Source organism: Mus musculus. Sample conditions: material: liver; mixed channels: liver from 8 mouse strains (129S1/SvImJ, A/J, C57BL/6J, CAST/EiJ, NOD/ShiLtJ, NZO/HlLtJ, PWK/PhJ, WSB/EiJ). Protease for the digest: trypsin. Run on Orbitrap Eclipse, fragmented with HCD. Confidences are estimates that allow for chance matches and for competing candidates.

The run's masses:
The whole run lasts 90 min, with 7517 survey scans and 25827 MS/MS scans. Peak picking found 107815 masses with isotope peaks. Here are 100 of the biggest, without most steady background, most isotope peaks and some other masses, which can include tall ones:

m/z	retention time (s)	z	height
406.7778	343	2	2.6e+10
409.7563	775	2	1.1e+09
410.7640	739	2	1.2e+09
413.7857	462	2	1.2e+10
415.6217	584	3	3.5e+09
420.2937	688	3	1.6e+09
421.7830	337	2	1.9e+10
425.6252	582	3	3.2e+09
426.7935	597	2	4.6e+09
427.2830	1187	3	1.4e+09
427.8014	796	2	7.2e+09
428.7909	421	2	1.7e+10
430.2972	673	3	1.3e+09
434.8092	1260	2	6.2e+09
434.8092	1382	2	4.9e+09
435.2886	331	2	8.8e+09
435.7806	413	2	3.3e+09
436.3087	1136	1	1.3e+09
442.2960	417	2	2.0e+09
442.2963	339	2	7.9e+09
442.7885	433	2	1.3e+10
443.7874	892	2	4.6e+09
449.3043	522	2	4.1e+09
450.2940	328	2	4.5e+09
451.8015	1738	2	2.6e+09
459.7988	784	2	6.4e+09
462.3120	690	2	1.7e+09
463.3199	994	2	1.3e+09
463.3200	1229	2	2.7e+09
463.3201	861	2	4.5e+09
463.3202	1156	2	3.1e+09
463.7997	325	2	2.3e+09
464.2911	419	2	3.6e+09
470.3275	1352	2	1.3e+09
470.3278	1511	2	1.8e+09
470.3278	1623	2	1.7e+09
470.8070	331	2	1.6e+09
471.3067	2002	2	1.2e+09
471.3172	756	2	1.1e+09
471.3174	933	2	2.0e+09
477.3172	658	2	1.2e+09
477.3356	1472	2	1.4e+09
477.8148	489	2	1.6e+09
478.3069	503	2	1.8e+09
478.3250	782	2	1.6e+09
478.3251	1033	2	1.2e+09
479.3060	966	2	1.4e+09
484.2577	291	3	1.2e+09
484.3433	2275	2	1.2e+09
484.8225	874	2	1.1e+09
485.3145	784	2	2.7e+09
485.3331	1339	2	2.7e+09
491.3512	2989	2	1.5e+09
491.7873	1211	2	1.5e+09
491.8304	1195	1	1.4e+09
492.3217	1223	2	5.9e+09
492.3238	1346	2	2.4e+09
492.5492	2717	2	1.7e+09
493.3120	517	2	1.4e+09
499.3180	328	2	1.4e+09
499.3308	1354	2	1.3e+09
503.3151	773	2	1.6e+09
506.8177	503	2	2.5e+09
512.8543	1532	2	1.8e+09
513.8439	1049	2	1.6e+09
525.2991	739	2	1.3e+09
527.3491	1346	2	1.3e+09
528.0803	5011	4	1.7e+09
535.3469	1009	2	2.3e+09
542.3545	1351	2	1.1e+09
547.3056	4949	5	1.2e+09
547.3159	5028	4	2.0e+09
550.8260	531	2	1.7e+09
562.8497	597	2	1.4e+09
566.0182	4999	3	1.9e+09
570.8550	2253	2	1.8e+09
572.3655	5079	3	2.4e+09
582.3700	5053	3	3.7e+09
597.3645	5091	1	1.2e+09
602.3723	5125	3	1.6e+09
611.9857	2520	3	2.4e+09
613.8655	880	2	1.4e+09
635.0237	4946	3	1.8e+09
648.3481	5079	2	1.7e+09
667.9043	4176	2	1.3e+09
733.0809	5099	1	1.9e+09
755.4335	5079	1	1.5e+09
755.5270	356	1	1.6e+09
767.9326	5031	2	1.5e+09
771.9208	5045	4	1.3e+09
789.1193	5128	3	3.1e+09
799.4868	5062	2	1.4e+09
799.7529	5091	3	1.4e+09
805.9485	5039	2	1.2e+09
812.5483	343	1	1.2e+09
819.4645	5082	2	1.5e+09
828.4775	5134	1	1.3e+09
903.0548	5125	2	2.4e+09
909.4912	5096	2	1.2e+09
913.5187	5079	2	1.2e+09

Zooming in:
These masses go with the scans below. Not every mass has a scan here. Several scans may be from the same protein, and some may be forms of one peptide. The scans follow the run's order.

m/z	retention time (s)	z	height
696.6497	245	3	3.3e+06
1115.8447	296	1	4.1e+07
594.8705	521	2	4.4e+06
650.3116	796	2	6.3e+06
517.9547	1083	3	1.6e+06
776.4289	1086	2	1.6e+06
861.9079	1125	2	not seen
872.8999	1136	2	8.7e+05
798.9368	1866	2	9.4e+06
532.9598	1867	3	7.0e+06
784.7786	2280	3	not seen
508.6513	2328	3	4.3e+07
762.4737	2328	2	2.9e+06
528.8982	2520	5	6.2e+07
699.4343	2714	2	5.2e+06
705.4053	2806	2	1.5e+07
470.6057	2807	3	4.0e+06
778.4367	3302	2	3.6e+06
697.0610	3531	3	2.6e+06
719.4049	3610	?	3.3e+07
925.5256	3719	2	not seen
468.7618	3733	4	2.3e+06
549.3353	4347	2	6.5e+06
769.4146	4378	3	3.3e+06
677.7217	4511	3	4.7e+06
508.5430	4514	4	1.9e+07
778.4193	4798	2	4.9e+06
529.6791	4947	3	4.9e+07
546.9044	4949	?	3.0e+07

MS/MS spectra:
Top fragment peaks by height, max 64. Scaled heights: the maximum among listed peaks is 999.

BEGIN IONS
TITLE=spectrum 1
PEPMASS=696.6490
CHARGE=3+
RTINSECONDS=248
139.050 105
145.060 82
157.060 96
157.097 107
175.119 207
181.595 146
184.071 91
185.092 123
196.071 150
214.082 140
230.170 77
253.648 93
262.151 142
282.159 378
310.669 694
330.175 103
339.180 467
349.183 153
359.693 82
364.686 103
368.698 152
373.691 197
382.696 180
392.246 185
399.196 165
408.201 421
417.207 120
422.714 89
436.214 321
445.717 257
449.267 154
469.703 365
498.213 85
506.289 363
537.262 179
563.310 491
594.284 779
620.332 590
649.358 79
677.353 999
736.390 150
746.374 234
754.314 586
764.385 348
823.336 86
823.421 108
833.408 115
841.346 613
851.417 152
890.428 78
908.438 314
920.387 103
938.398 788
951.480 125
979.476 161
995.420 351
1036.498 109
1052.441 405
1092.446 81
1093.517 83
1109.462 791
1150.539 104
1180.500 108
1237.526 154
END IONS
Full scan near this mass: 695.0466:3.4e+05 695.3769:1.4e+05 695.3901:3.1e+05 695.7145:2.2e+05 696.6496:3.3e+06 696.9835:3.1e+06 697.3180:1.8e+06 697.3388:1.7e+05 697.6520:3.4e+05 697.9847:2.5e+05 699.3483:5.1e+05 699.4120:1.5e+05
Ranked matches:
* (+304.21)-SGGGGGSSGAGGGPSC(+57.02)GTSSSR (confidence 99%)
From: Signal peptidase complex subunit 2 (Spcs2, Q9CYN2)
Identified fragments: y1 at 175.119, y2 at 262.151, y3 at 349.183, y4 at 436.214, y5 at 537.262, y6 at 594.284, y7 at 754.314, y8 at 841.346, y9 at 938.398, y9++ at 469.703, y10 at 995.420, y10++ at 498.213, y11 at 1052.441, y12 at 1109.462, y13 at 1180.500, y14 at 1237.526, b1 at 392.246, b2 at 449.267, b3 at 506.289, b4 at 563.310, b5 at 620.332, b6 at 677.353, b7 at 764.385, b8 at 851.417, b9 at 908.438, b10 at 979.476, b11 at 1036.498, b12 at 1093.517, b13 at 1150.539, y8-H2O at 823.336, y9-H2O at 920.387, y12-NH3 at 1092.446, b7-H2O at 746.374, b8-H2O at 833.408, b9-H2O at 890.428, a6 at 649.358, a7 at 736.390, a8 at 823.421, a10 at 951.480, internal GS at 145.060, internal PS-CO at 157.097, internal PS at 185.092

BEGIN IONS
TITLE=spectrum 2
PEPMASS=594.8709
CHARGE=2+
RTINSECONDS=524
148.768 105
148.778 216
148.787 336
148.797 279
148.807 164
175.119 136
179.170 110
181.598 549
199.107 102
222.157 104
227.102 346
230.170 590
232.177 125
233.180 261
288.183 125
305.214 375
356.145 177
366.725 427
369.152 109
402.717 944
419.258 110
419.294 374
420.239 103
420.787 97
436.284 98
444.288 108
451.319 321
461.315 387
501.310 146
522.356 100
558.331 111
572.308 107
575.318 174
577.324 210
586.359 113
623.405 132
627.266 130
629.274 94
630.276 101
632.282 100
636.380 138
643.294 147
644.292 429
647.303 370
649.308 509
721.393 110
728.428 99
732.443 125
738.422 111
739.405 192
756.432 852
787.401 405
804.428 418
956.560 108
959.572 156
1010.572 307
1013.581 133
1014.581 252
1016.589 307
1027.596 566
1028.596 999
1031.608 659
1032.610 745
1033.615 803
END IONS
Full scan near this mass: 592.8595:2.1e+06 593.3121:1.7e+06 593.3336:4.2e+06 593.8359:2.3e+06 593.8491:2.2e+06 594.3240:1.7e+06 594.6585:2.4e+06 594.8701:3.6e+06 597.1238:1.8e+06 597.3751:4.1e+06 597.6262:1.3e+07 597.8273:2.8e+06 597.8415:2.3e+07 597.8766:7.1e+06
Ranked matches: unidentified

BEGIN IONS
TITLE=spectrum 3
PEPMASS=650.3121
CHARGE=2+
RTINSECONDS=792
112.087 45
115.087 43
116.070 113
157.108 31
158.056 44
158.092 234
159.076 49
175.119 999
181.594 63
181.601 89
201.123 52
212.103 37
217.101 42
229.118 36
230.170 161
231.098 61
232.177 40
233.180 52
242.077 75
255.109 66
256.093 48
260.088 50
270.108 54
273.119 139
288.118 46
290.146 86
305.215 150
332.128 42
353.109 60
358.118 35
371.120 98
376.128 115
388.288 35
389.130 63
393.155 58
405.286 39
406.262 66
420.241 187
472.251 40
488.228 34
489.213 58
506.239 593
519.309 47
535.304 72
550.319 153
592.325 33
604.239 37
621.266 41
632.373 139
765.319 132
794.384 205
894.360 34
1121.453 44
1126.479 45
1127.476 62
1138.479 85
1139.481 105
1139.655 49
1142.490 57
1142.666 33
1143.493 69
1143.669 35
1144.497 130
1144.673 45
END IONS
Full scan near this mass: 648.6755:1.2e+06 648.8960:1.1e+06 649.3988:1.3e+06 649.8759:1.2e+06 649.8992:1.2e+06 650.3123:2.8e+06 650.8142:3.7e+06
Ranked matches:
* (+304.21)-TEGSDLCDR (confidence 99%)
From: Dolichyl-diphosphooligosaccharide--protein glycosyltransferase subunit 1 (Rpn1, Q91YQ5)
Identified fragments: y1 at 175.119, y2 at 290.146, y3 at 393.155, y4 at 506.239, y5 at 621.266, y7 at 765.319, y8 at 894.360, b1 at 406.262, b2 at 535.304, b3 at 592.325, b5 at 794.384, y1-H2O at 157.108, y1-NH3 at 158.092, y2-NH3 at 273.119, y3-NH3 at 376.128, y4-H2O at 488.228, y4-NH3 at 489.213, y5-NH3 at 604.239, internal DL-CO at 201.123, internal LC at 217.101, internal DL at 229.118, internal GSD-H2O at 242.077, internal GSD at 260.088, internal DLC at 332.128, internal EGSD at 389.130, Imm-R-NH3 at 112.087, cleaved tag at 305.215

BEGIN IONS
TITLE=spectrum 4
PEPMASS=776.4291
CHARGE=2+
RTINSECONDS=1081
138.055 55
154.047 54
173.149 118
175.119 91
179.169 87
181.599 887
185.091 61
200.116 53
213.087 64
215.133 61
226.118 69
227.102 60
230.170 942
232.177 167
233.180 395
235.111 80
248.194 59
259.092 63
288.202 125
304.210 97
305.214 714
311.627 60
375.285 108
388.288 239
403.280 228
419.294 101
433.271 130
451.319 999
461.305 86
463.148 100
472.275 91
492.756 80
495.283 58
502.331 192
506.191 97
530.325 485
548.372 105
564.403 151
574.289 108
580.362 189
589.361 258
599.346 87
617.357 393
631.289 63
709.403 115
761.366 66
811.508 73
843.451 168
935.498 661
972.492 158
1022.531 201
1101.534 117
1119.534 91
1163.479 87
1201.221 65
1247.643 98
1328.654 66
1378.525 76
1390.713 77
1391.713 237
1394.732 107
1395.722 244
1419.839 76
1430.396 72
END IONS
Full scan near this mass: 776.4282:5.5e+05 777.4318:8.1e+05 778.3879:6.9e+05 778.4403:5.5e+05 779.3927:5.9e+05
Ranked matches:
* (+304.21)-PQSPEEEK(+304.21) (confidence 95%)
From: Zinc transporter SLC39A7 (Slc39a7, Q31125)
Identified fragments: y1 at 451.319, y2 at 580.362, y3 at 709.403, y5 at 935.498, y6 at 1022.531, b2 at 530.325, b3 at 617.357, b5 at 843.451, b6 at 972.492, b7 at 1101.534, b3-H2O at 599.346, a2 at 502.331, a3 at 589.361, cleaved tag at 305.214

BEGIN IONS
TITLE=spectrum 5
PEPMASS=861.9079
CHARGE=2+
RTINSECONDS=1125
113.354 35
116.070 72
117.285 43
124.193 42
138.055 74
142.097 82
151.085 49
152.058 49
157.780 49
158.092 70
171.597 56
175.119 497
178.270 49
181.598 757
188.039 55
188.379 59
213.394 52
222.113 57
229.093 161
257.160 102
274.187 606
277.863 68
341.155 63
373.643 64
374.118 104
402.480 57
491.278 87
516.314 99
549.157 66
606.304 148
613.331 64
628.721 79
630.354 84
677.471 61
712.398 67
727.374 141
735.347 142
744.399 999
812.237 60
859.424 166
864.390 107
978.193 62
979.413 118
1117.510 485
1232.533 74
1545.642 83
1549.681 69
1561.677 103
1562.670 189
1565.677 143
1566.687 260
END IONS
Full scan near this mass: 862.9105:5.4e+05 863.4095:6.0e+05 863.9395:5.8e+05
Ranked matches:
* (+304.21)-GEDEEDNNLEVR (confidence 99%)
From: Dolichyl-diphosphooligosaccharide--protein glycosyltransferase subunit 1 (Rpn1, Q91YQ5)
Identified fragments: y1 at 175.119, y2 at 274.187, y4 at 516.314, y5 at 630.354, y6 at 744.399, y7 at 859.424, y9 at 1117.510, y10 at 1232.533, b2 at 491.278, b3 at 606.304, b4 at 735.347, b5 at 864.390, b6 at 979.413, y1-NH3 at 158.092, y2-NH3 at 257.160, y5-NH3 at 613.331, y6-NH3 at 727.374, internal NN at 229.093, internal EDE at 374.118

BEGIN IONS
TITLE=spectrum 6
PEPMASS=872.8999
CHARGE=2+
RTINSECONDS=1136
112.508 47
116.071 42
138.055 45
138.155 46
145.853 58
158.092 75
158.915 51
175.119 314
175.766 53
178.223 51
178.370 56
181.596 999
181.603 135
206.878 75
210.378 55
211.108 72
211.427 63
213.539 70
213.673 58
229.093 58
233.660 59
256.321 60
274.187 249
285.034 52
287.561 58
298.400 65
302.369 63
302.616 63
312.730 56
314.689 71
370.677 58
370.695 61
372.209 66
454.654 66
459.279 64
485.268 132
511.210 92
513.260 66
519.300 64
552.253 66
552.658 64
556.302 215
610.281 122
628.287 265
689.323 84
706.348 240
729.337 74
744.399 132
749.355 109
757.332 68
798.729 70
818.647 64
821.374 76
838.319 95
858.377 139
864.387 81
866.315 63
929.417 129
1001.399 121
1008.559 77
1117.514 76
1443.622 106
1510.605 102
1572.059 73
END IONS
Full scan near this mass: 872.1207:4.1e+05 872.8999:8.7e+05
Relative to scan 5, the neutral mass is about 21.98 Da heavier. Shared peaks include scan 5's y1, y2, y6 and y9. Moved by the same mass: that scan's b2 to 513.260, b3 to 628.287, b4 to 757.332, b6 to 1001.399.
Ranked matches:
* (+304.21)-GEDEEDNNLEVR with a sodium ion in place of a proton (+21.982 Da) (unlocalised) (confidence 90%)
From: Dolichyl-diphosphooligosaccharide--protein glycosyltransferase subunit 1 (Rpn1, Q91YQ5)
Identified fragments: y1 at 175.119, y2 at 274.187, y6 at 744.399, y9 at 1117.514, b2 at 513.260, b3 at 628.287, b4 at 757.332, b6 at 1001.399, y1-NH3 at 158.092, b3-H2O at 610.281, a2 at 485.268, a4 at 729.337, prec-NH3++ at 864.387

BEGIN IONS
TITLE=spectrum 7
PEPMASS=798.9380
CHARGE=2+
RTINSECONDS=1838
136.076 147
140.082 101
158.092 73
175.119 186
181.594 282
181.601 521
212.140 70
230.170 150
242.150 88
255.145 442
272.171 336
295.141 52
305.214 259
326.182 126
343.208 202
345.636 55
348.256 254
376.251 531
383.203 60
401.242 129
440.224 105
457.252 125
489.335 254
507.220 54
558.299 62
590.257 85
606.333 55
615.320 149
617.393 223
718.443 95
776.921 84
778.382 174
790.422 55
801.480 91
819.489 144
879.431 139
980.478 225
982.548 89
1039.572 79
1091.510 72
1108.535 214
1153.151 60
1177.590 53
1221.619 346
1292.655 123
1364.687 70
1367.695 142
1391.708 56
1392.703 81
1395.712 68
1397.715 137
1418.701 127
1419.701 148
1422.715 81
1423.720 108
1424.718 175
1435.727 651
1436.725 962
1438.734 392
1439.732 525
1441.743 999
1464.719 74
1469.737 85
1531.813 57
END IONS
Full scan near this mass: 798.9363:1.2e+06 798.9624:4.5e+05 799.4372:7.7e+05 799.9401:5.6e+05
Ranked matches:
* (+304.21)-ALQTTYGTNAPR (confidence 99%)
From: Aflatoxin B1 aldehyde reductase member 2 (Akr7a2, Q8CG76)
Identified fragments: y1 at 175.119, y2 at 272.171, y3 at 343.208, y4 at 457.252, y5 at 558.299, y6 at 615.320, y7 at 778.382, y8 at 879.431, y9 at 980.478, y10 at 1108.535, y11 at 1221.619, b1 at 376.251, b2 at 489.335, b3 at 617.393, b4 at 718.443, b5 at 819.489, b6 at 982.548, b7 at 1039.572, y1-NH3 at 158.092, y2-NH3 at 255.145, y3-NH3 at 326.182, y10-NH3 at 1091.510, b5-H2O at 801.480, a1 at 348.256, prec-NH3++ at 790.422, internal LQ at 242.150, Imm-Y at 136.076, cleaved tag at 305.214

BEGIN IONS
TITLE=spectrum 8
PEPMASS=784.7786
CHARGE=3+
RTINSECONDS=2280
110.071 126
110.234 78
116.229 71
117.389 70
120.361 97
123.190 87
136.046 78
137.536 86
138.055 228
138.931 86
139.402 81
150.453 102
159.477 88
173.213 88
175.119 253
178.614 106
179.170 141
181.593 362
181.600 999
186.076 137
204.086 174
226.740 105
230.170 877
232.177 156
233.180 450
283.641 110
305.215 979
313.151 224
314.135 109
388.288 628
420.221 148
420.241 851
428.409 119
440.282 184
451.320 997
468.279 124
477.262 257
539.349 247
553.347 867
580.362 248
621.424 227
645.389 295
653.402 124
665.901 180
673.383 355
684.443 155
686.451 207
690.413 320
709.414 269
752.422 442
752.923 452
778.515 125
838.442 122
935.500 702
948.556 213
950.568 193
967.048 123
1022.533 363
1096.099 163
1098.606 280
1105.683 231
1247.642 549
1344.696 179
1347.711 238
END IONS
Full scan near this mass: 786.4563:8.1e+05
Relative to scan 4, the neutral mass is about 800.47 Da heavier. Shared peaks include that scan's y1, y2, y5 and y6.
Ranked matches:
* (+304.21)-DGPVK(+304.21)PQSPEEEK(+304.21) (confidence 99%)
From: Zinc transporter SLC39A7 (Slc39a7, Q31125)
Identified fragments: y1 at 451.320, y2 at 580.362, y4 at 838.442, y5 at 935.500, y6 at 1022.533, y8 at 1247.642, y12++ at 967.048, b1 at 420.241, b2 at 477.262, b4 at 673.383, b5 at 1105.683, b5++ at 553.347, b7++ at 665.901, a4 at 645.389, internal PQS at 313.151, internal SPE at 314.135, internal GPVK(+304.21) at 686.451, cleaved tag at 305.215

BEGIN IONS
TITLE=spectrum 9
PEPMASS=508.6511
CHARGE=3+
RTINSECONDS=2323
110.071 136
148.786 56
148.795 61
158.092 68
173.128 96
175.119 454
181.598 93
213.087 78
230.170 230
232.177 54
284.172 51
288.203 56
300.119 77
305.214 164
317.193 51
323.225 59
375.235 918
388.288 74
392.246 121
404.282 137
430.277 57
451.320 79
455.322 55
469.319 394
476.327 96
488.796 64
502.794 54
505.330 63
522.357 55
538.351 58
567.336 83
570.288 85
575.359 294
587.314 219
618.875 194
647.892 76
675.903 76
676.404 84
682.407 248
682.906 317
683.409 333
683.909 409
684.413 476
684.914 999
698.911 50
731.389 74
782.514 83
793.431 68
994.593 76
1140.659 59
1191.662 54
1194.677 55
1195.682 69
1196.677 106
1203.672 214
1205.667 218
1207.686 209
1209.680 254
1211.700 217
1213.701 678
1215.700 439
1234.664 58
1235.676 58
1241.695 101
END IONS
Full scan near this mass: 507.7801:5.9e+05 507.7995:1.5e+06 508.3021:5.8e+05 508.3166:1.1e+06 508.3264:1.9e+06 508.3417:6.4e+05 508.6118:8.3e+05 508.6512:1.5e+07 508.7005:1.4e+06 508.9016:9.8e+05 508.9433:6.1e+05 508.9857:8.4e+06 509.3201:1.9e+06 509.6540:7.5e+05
Ranked matches:
* (+304.21)-SLK(+304.21)PDSIR (confidence 99%)
From: Aflatoxin B1 aldehyde reductase member 2 (Akr7a2, Q8CG76)
Identified fragments: y1 at 175.119, y2 at 288.203, y3 at 375.235, y5 at 587.314, b1 at 392.246, b2 at 505.330, b3++ at 469.319, b5++ at 575.359, b6++ at 618.875, y1-NH3 at 158.092, y5-NH3 at 570.288, internal PDS at 300.119, cleaved tag at 305.214

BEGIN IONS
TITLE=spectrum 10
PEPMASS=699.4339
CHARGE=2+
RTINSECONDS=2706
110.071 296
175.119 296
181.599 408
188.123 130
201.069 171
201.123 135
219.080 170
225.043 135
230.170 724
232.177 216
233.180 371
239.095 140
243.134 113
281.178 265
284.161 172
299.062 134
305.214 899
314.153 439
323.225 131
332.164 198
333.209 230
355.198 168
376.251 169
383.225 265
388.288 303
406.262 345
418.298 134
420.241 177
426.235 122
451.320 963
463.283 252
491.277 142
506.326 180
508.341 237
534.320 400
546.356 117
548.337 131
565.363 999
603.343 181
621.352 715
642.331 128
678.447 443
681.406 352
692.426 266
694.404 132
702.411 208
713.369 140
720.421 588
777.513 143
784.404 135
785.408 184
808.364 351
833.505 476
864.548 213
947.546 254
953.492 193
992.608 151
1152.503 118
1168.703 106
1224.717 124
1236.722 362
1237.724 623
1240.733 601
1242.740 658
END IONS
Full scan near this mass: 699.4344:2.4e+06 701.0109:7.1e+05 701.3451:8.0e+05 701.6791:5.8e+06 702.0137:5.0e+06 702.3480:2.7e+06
Ranked matches:
* (+304.21)-TGASVLNK(+304.21) (confidence 99%)
From: ATP-dependent RNA helicase DDX1 (Ddx1, Q91VR5)
Identified fragments: y1 at 451.320, y2 at 565.363, y3 at 678.447, y4 at 777.513, y5 at 864.548, y7 at 992.608, b1 at 406.262, b2 at 463.283, b3 at 534.320, b4 at 621.352, b5 at 720.421, b6 at 833.505, b7 at 947.546, y2-NH3 at 548.337, b4-H2O at 603.343, b5-H2O at 702.411, a3 at 506.326, a5 at 692.426, cleaved tag at 305.214

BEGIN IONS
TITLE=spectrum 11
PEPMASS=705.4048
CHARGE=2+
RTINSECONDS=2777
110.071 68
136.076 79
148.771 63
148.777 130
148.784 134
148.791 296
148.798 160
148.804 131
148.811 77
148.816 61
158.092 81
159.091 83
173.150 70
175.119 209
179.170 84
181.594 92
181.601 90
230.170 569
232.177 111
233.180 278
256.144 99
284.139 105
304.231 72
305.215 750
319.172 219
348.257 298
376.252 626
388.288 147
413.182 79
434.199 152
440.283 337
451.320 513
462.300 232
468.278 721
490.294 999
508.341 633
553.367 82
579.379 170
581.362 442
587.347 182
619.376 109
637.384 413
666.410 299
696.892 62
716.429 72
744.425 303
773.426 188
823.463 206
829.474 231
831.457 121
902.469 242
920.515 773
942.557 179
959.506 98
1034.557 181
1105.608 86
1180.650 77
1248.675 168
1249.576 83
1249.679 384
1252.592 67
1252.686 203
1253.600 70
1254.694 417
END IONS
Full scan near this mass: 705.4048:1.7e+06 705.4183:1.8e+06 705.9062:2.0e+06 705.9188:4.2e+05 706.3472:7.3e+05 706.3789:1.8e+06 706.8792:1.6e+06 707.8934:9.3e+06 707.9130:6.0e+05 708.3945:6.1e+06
Ranked matches:
* (+304.21)-ANPWEGK(+304.21) (confidence 99%)
From: Aflatoxin B1 aldehyde reductase member 2 (Akr7a2, Q8CG76)
Identified fragments: y1 at 451.320, y2 at 508.341, y3 at 637.384, y4 at 823.463, y5 at 920.515, y6 at 1034.557, b1 at 376.252, b2 at 490.294, b3 at 587.347, b4 at 773.426, b5 at 902.469, y3-H2O at 619.376, a1 at 348.257, a2 at 462.300, prec-NH3++ at 696.892, internal PWE at 413.182, Imm-W at 159.091, cleaved tag at 305.215

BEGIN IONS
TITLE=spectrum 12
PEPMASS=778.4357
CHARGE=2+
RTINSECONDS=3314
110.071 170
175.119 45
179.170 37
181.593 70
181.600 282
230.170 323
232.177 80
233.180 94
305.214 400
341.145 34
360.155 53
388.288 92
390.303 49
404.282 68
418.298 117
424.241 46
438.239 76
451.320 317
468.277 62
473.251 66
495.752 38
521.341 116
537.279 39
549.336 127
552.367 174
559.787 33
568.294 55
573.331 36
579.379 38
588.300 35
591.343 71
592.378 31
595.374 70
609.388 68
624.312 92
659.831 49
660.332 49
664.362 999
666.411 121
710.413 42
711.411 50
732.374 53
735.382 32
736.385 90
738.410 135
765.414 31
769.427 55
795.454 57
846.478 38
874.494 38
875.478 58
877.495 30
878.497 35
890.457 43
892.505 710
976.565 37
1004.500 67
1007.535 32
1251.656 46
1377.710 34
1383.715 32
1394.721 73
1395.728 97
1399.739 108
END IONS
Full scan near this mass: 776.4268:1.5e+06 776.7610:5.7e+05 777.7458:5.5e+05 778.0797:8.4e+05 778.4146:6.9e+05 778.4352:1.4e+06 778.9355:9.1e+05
Ranked matches:
* (+304.21)-PFDPENTK(+304.21) (confidence 99%)
From: Alpha-1-antitrypsin 1-5 (Serpina1e, Q00898)
Identified fragments: y1 at 451.320, y2 at 552.367, y3 at 666.411, y4 at 795.454, y5 at 892.505, y6 at 1007.535, b2 at 549.336, b3 at 664.362, b5 at 890.457, b6 at 1004.500, y5-H2O at 874.494, y5-NH3 at 875.478, y5-NH3++ at 438.239, y6-NH3++ at 495.752, a2 at 521.341, prec-H2O++ at 769.427, internal PEN at 341.145, internal FDP at 360.155, cleaved tag at 305.214

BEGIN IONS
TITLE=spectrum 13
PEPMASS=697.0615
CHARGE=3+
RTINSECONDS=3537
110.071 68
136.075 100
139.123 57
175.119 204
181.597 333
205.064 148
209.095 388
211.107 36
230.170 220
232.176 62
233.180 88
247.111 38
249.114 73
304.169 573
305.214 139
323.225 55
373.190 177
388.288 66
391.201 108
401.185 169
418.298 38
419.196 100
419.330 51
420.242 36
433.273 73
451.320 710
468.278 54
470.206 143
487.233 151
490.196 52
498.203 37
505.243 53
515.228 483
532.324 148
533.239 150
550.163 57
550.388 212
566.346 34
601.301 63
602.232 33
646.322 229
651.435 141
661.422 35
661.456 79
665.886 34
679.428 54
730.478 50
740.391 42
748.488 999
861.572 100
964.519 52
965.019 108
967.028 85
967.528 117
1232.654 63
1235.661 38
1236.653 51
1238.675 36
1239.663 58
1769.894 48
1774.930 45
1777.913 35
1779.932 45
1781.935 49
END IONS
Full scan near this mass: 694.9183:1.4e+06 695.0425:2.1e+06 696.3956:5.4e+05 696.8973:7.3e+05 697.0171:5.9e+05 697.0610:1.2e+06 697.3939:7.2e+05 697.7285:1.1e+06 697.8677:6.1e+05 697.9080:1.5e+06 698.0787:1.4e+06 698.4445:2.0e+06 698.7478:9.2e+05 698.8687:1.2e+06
Ranked matches: unknown

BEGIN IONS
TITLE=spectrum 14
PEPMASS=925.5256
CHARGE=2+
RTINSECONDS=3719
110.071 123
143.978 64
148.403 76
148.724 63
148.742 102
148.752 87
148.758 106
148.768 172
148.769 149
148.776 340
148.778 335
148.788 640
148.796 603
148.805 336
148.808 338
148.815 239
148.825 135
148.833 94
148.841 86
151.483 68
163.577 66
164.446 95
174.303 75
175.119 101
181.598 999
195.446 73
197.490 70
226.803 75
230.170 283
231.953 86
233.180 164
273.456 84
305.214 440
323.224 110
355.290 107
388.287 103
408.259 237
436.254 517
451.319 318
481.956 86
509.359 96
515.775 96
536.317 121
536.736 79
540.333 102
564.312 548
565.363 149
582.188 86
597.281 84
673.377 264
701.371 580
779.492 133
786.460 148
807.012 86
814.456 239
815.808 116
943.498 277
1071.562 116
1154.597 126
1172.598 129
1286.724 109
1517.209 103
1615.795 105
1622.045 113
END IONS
Ranked matches:
* (+304.21)-MQHLEQTLNK(+304.21) (confidence 99%)
From: Alpha-1-antitrypsin 1-5 (Serpina1e, Q00898) (or a close relative)
Identified fragments: y1 at 451.319, y2 at 565.363, y4 at 779.492, b1 at 436.254, b2 at 564.312, b3 at 701.371, b4 at 814.456, b5 at 943.498, b6 at 1071.562, b7 at 1172.598, b7-H2O at 1154.597, a1 at 408.259, a2 at 536.317, a3 at 673.377, a4 at 786.460, Imm-H at 110.071, cleaved tag at 305.214

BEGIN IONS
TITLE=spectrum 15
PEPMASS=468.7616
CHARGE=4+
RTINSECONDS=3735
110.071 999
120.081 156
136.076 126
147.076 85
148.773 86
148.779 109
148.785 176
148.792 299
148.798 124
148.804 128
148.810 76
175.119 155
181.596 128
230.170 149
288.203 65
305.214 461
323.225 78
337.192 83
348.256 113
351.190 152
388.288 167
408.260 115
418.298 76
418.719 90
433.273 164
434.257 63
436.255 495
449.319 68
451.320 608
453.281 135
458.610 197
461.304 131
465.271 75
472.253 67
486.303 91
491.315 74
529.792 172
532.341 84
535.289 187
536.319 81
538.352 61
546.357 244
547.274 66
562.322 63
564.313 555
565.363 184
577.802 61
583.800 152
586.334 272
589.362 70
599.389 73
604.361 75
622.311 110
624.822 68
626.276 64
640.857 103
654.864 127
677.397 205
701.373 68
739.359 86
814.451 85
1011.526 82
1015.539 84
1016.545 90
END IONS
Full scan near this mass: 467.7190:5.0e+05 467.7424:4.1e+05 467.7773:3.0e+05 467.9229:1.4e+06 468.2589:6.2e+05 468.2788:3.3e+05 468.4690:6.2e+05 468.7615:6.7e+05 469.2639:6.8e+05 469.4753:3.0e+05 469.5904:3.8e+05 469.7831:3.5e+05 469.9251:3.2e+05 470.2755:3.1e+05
Ranked matches: unassigned

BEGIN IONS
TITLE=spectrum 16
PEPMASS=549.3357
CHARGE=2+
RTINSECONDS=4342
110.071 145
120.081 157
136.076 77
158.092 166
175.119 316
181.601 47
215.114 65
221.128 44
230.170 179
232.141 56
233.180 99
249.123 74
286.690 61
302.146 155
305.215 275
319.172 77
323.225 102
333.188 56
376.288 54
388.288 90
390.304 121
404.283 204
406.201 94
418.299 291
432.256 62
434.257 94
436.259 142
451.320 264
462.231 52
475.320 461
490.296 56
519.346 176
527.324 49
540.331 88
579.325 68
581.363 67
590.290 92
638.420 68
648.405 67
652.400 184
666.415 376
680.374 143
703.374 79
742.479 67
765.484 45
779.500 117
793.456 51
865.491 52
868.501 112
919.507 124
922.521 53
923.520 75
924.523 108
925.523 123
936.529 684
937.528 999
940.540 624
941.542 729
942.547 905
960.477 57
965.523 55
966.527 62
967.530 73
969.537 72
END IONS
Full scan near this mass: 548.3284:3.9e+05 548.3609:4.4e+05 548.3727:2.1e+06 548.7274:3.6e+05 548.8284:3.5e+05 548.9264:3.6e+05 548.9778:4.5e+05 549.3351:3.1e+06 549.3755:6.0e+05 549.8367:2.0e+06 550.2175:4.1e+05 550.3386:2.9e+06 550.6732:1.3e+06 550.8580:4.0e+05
Ranked matches:
* (+304.21)-LTFISGR (confidence 99%)
From: Signal peptidase complex subunit 2 (Spcs2, Q9CYN2)
Identified fragments: y1 at 175.119, y2 at 232.141, y3 at 319.172, y4 at 432.256, y5 at 579.325, y6 at 680.374, b1 at 418.299, b2 at 519.346, b3 at 666.415, b4 at 779.500, y1-NH3 at 158.092, y2-NH3 at 215.114, y3-NH3 at 302.146, b3-H2O at 648.405, a1 at 390.304, a3 at 638.420, prec-H2O++ at 540.331, Imm-F at 120.081, cleaved tag at 305.215

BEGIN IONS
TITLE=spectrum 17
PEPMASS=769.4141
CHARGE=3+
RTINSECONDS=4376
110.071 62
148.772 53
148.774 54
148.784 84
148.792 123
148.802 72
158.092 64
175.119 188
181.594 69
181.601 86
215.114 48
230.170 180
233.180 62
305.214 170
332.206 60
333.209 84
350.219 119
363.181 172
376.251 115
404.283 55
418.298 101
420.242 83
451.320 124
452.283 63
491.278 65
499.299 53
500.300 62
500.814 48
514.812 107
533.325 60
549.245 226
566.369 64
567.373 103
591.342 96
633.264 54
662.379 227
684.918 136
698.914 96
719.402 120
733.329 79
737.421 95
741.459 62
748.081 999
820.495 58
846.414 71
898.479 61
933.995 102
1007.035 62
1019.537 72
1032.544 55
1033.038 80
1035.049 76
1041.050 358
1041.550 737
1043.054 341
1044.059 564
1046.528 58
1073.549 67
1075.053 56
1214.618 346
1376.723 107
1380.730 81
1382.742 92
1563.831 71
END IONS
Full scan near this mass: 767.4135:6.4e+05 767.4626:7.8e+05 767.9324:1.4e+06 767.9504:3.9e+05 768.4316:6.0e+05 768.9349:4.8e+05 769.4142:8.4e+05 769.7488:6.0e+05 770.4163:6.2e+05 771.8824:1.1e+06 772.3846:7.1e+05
Ranked matches:
* (+304.21)-AASGAPLRPATVLGTM(+15.99)EMGR (confidence 90%)
From: Aflatoxin B1 aldehyde reductase member 2 (Akr7a2, Q8CG76)
Identified fragments: y1 at 175.119, y3 at 363.181, b1 at 376.251, b4 at 591.342, b5 at 662.379, b8++ at 514.812, b12++ at 698.914, y1-NH3 at 158.092, y2-NH3 at 215.114, y7-CH4SO at 733.329, y8-CH4SO at 846.414, y10-CH4SO at 1046.528, y12-CH4SO at 1214.618, prec-CH4SO+++ at 748.081, cleaved tag at 305.214

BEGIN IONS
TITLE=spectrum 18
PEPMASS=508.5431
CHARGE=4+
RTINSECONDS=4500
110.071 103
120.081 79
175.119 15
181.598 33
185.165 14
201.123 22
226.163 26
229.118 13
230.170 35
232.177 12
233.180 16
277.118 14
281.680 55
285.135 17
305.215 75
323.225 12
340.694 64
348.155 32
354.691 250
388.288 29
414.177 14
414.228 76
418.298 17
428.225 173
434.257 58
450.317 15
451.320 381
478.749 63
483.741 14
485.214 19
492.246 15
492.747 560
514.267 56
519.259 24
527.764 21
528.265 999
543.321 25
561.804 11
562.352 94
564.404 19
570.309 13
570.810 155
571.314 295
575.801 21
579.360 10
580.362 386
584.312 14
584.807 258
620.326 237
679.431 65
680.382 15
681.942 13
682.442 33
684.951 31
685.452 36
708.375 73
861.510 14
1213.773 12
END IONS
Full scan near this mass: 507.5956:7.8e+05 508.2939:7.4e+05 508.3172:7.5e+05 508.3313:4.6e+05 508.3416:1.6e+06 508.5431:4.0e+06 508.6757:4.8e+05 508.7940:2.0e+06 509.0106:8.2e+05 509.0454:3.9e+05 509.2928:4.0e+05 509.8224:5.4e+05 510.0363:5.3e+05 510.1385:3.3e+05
Ranked matches:
* (+304.21)-EHHFEAIALVEK(+304.21) (confidence 99%)
From: Aflatoxin B1 aldehyde reductase member 2 (Akr7a2, Q8CG76)
Identified fragments: y1 at 451.320, y1++ at 226.163, y2 at 580.362, y3 at 679.431, b1 at 434.257, b2 at 571.314, b3 at 708.375, b3++ at 354.691, b4++ at 428.225, b5++ at 492.747, b6++ at 528.265, b7++ at 584.807, b8++ at 620.326, y2-H2O at 562.352, y2-H2O++ at 281.680, b5-H2O++ at 483.741, b6-H2O++ at 519.259, b7-H2O++ at 575.801, a2 at 543.321, a3 at 680.382, internal VE-CO at 201.123, internal VE at 229.118, internal FE at 277.118, internal HF at 285.135, internal FEA at 348.155, internal HFE at 414.177, internal HFEA at 485.214, Imm-H at 110.071, Imm-F at 120.081, cleaved tag at 305.215

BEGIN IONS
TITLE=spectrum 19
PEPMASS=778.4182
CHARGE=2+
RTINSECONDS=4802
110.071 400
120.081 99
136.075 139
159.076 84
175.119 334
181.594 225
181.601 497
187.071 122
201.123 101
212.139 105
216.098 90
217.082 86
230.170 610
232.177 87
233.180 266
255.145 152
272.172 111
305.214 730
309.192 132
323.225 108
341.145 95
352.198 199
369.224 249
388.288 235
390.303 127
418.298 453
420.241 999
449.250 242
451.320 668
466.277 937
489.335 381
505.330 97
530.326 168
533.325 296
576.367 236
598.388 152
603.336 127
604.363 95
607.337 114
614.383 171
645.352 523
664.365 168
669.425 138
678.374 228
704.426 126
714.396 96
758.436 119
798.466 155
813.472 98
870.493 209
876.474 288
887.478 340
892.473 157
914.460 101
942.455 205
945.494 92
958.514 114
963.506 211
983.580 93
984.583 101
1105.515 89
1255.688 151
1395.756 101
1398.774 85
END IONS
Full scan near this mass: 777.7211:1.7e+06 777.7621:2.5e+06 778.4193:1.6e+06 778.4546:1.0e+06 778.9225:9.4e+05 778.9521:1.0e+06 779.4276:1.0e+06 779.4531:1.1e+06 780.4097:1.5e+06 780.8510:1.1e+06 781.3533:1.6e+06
Ranked matches:
* (+304.21)-DIMDYYK(+304.21) (confidence 98%)
From: Zinc-alpha-2-glycoprotein (Azgp1, Q64726)
Identified fragments: y1 at 451.320, y2 at 614.383, y4 at 892.473, b1 at 420.241, b2 at 533.325, b3 at 664.365, b5 at 942.455, b6 at 1105.515, a2 at 505.330, a5 at 914.460, Imm-Y at 136.075, cleaved tag at 305.214

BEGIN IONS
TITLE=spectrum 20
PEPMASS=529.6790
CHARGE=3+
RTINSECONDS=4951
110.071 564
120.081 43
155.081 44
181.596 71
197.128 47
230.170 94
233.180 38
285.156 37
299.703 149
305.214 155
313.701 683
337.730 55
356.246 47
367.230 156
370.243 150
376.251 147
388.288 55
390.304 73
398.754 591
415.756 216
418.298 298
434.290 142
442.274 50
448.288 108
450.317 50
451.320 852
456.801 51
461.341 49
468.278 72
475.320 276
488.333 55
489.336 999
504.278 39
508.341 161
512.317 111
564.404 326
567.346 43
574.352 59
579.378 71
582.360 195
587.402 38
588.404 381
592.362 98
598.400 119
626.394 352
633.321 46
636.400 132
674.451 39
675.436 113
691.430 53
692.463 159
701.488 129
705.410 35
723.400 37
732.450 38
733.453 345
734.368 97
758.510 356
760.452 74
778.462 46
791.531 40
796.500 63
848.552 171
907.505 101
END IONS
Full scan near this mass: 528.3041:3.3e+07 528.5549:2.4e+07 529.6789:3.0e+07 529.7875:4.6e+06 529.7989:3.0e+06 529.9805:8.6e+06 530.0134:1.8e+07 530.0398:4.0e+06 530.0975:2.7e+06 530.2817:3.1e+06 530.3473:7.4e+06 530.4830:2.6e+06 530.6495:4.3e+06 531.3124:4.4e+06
Ranked matches:
* (+304.21)-LAHLGVQIK(+304.21) (confidence 99%)
From: Dolichyl-diphosphooligosaccharide--protein glycosyltransferase subunit 1 (Rpn1, Q91YQ5)
Identified fragments: y1 at 451.320, y2 at 564.404, y3 at 692.463, y4 at 791.531, y5 at 848.552, b1 at 418.298, b2 at 489.336, b3 at 626.394, b3++ at 313.701, b4++ at 370.243, b5 at 796.500, b5++ at 398.754, b6++ at 448.288, b7++ at 512.317, y1-NH3 at 434.290, y3-H2O at 674.451, y3-NH3 at 675.436, a1 at 390.304, a2 at 461.341, a3 at 598.400, internal GVQ at 285.156, Imm-H at 110.071, cleaved tag at 305.214

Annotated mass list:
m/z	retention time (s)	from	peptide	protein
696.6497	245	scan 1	(+304.21)-SGGGGGSSGAGGGPSC(+57.02)GTSSSR	Spcs2
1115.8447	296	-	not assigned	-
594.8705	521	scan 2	not assigned	-
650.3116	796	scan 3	(+304.21)-TEGSDLCDR	Rpn1
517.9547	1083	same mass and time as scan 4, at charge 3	(+304.21)-PQSPEEEK(+304.21)	Slc39a7
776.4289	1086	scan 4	(+304.21)-PQSPEEEK(+304.21)	Slc39a7
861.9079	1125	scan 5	(+304.21)-GEDEEDNNLEVR	Rpn1
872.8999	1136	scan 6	(+304.21)-GEDEEDNNLEVR, carrying a sodium ion in place of a proton (+21.982 Da) at an undetermined site	Rpn1
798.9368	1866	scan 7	(+304.21)-ALQTTYGTNAPR	Akr7a2
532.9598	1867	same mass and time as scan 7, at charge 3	(+304.21)-ALQTTYGTNAPR	Akr7a2
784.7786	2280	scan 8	(+304.21)-DGPVK(+304.21)PQSPEEEK(+304.21)	Slc39a7
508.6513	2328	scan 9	(+304.21)-SLK(+304.21)PDSIR	Akr7a2
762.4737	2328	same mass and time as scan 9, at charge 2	(+304.21)-SLK(+304.21)PDSIR	Akr7a2
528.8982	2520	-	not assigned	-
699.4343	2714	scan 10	(+304.21)-TGASVLNK(+304.21)	Ddx1
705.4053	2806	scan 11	(+304.21)-ANPWEGK(+304.21)	Akr7a2
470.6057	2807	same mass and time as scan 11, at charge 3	(+304.21)-ANPWEGK(+304.21)	Akr7a2
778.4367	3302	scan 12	(+304.21)-PFDPENTK(+304.21)	Serpina1e
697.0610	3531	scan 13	not assigned	-
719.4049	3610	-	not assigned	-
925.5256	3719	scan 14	(+304.21)-MQHLEQTLNK(+304.21)	Serpina1e (or a close relative)
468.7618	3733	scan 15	not assigned	-
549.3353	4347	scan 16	(+304.21)-LTFISGR	Spcs2
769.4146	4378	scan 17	(+304.21)-AASGAPLRPATVLGTM(+15.99)EMGR	Akr7a2
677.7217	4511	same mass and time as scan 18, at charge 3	(+304.21)-EHHFEAIALVEK(+304.21)	Akr7a2
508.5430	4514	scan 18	(+304.21)-EHHFEAIALVEK(+304.21)	Akr7a2
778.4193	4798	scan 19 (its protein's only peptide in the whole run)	(+304.21)-DIMDYYK(+304.21)	Azgp1 (rests on one peptide)
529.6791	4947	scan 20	(+304.21)-LAHLGVQIK(+304.21)	Rpn1
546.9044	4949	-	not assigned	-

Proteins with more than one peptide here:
- Scans 1 and 16: 2 peptides of Signal peptidase complex subunit 2 (Spcs2, Q9CYN2). These scans cover residues 11-32 and 174-180 of its 226 residues.
- Scans 3, 5, 6 and 20: 3 peptides of Dolichyl-diphosphooligosaccharide--protein glycosyltransferase subunit 1 (Rpn1, Q91YQ5). These scans cover residues 82-102 and 540-548 of its 608 residues.
- Scans 4 and 8: 2 peptides of Zinc transporter SLC39A7 (Slc39a7, Q31125). These scans cover residues 305-317 of its 476 residues.
- Scans 7, 9, 11, 17 and 18: 5 peptides of Aflatoxin B1 aldehyde reductase member 2 (Akr7a2, Q8CG76). These scans cover residues 38-57, 114-128 and 275-298 of its 367 residues.
- Scans 12 and 14: 2 peptides of Alpha-1-antitrypsin 1-5 (Serpina1e, Q00898). These scans cover residues 215-222 and 278-287 of its 413 residues. 1 of the peptides could also come from a close relative.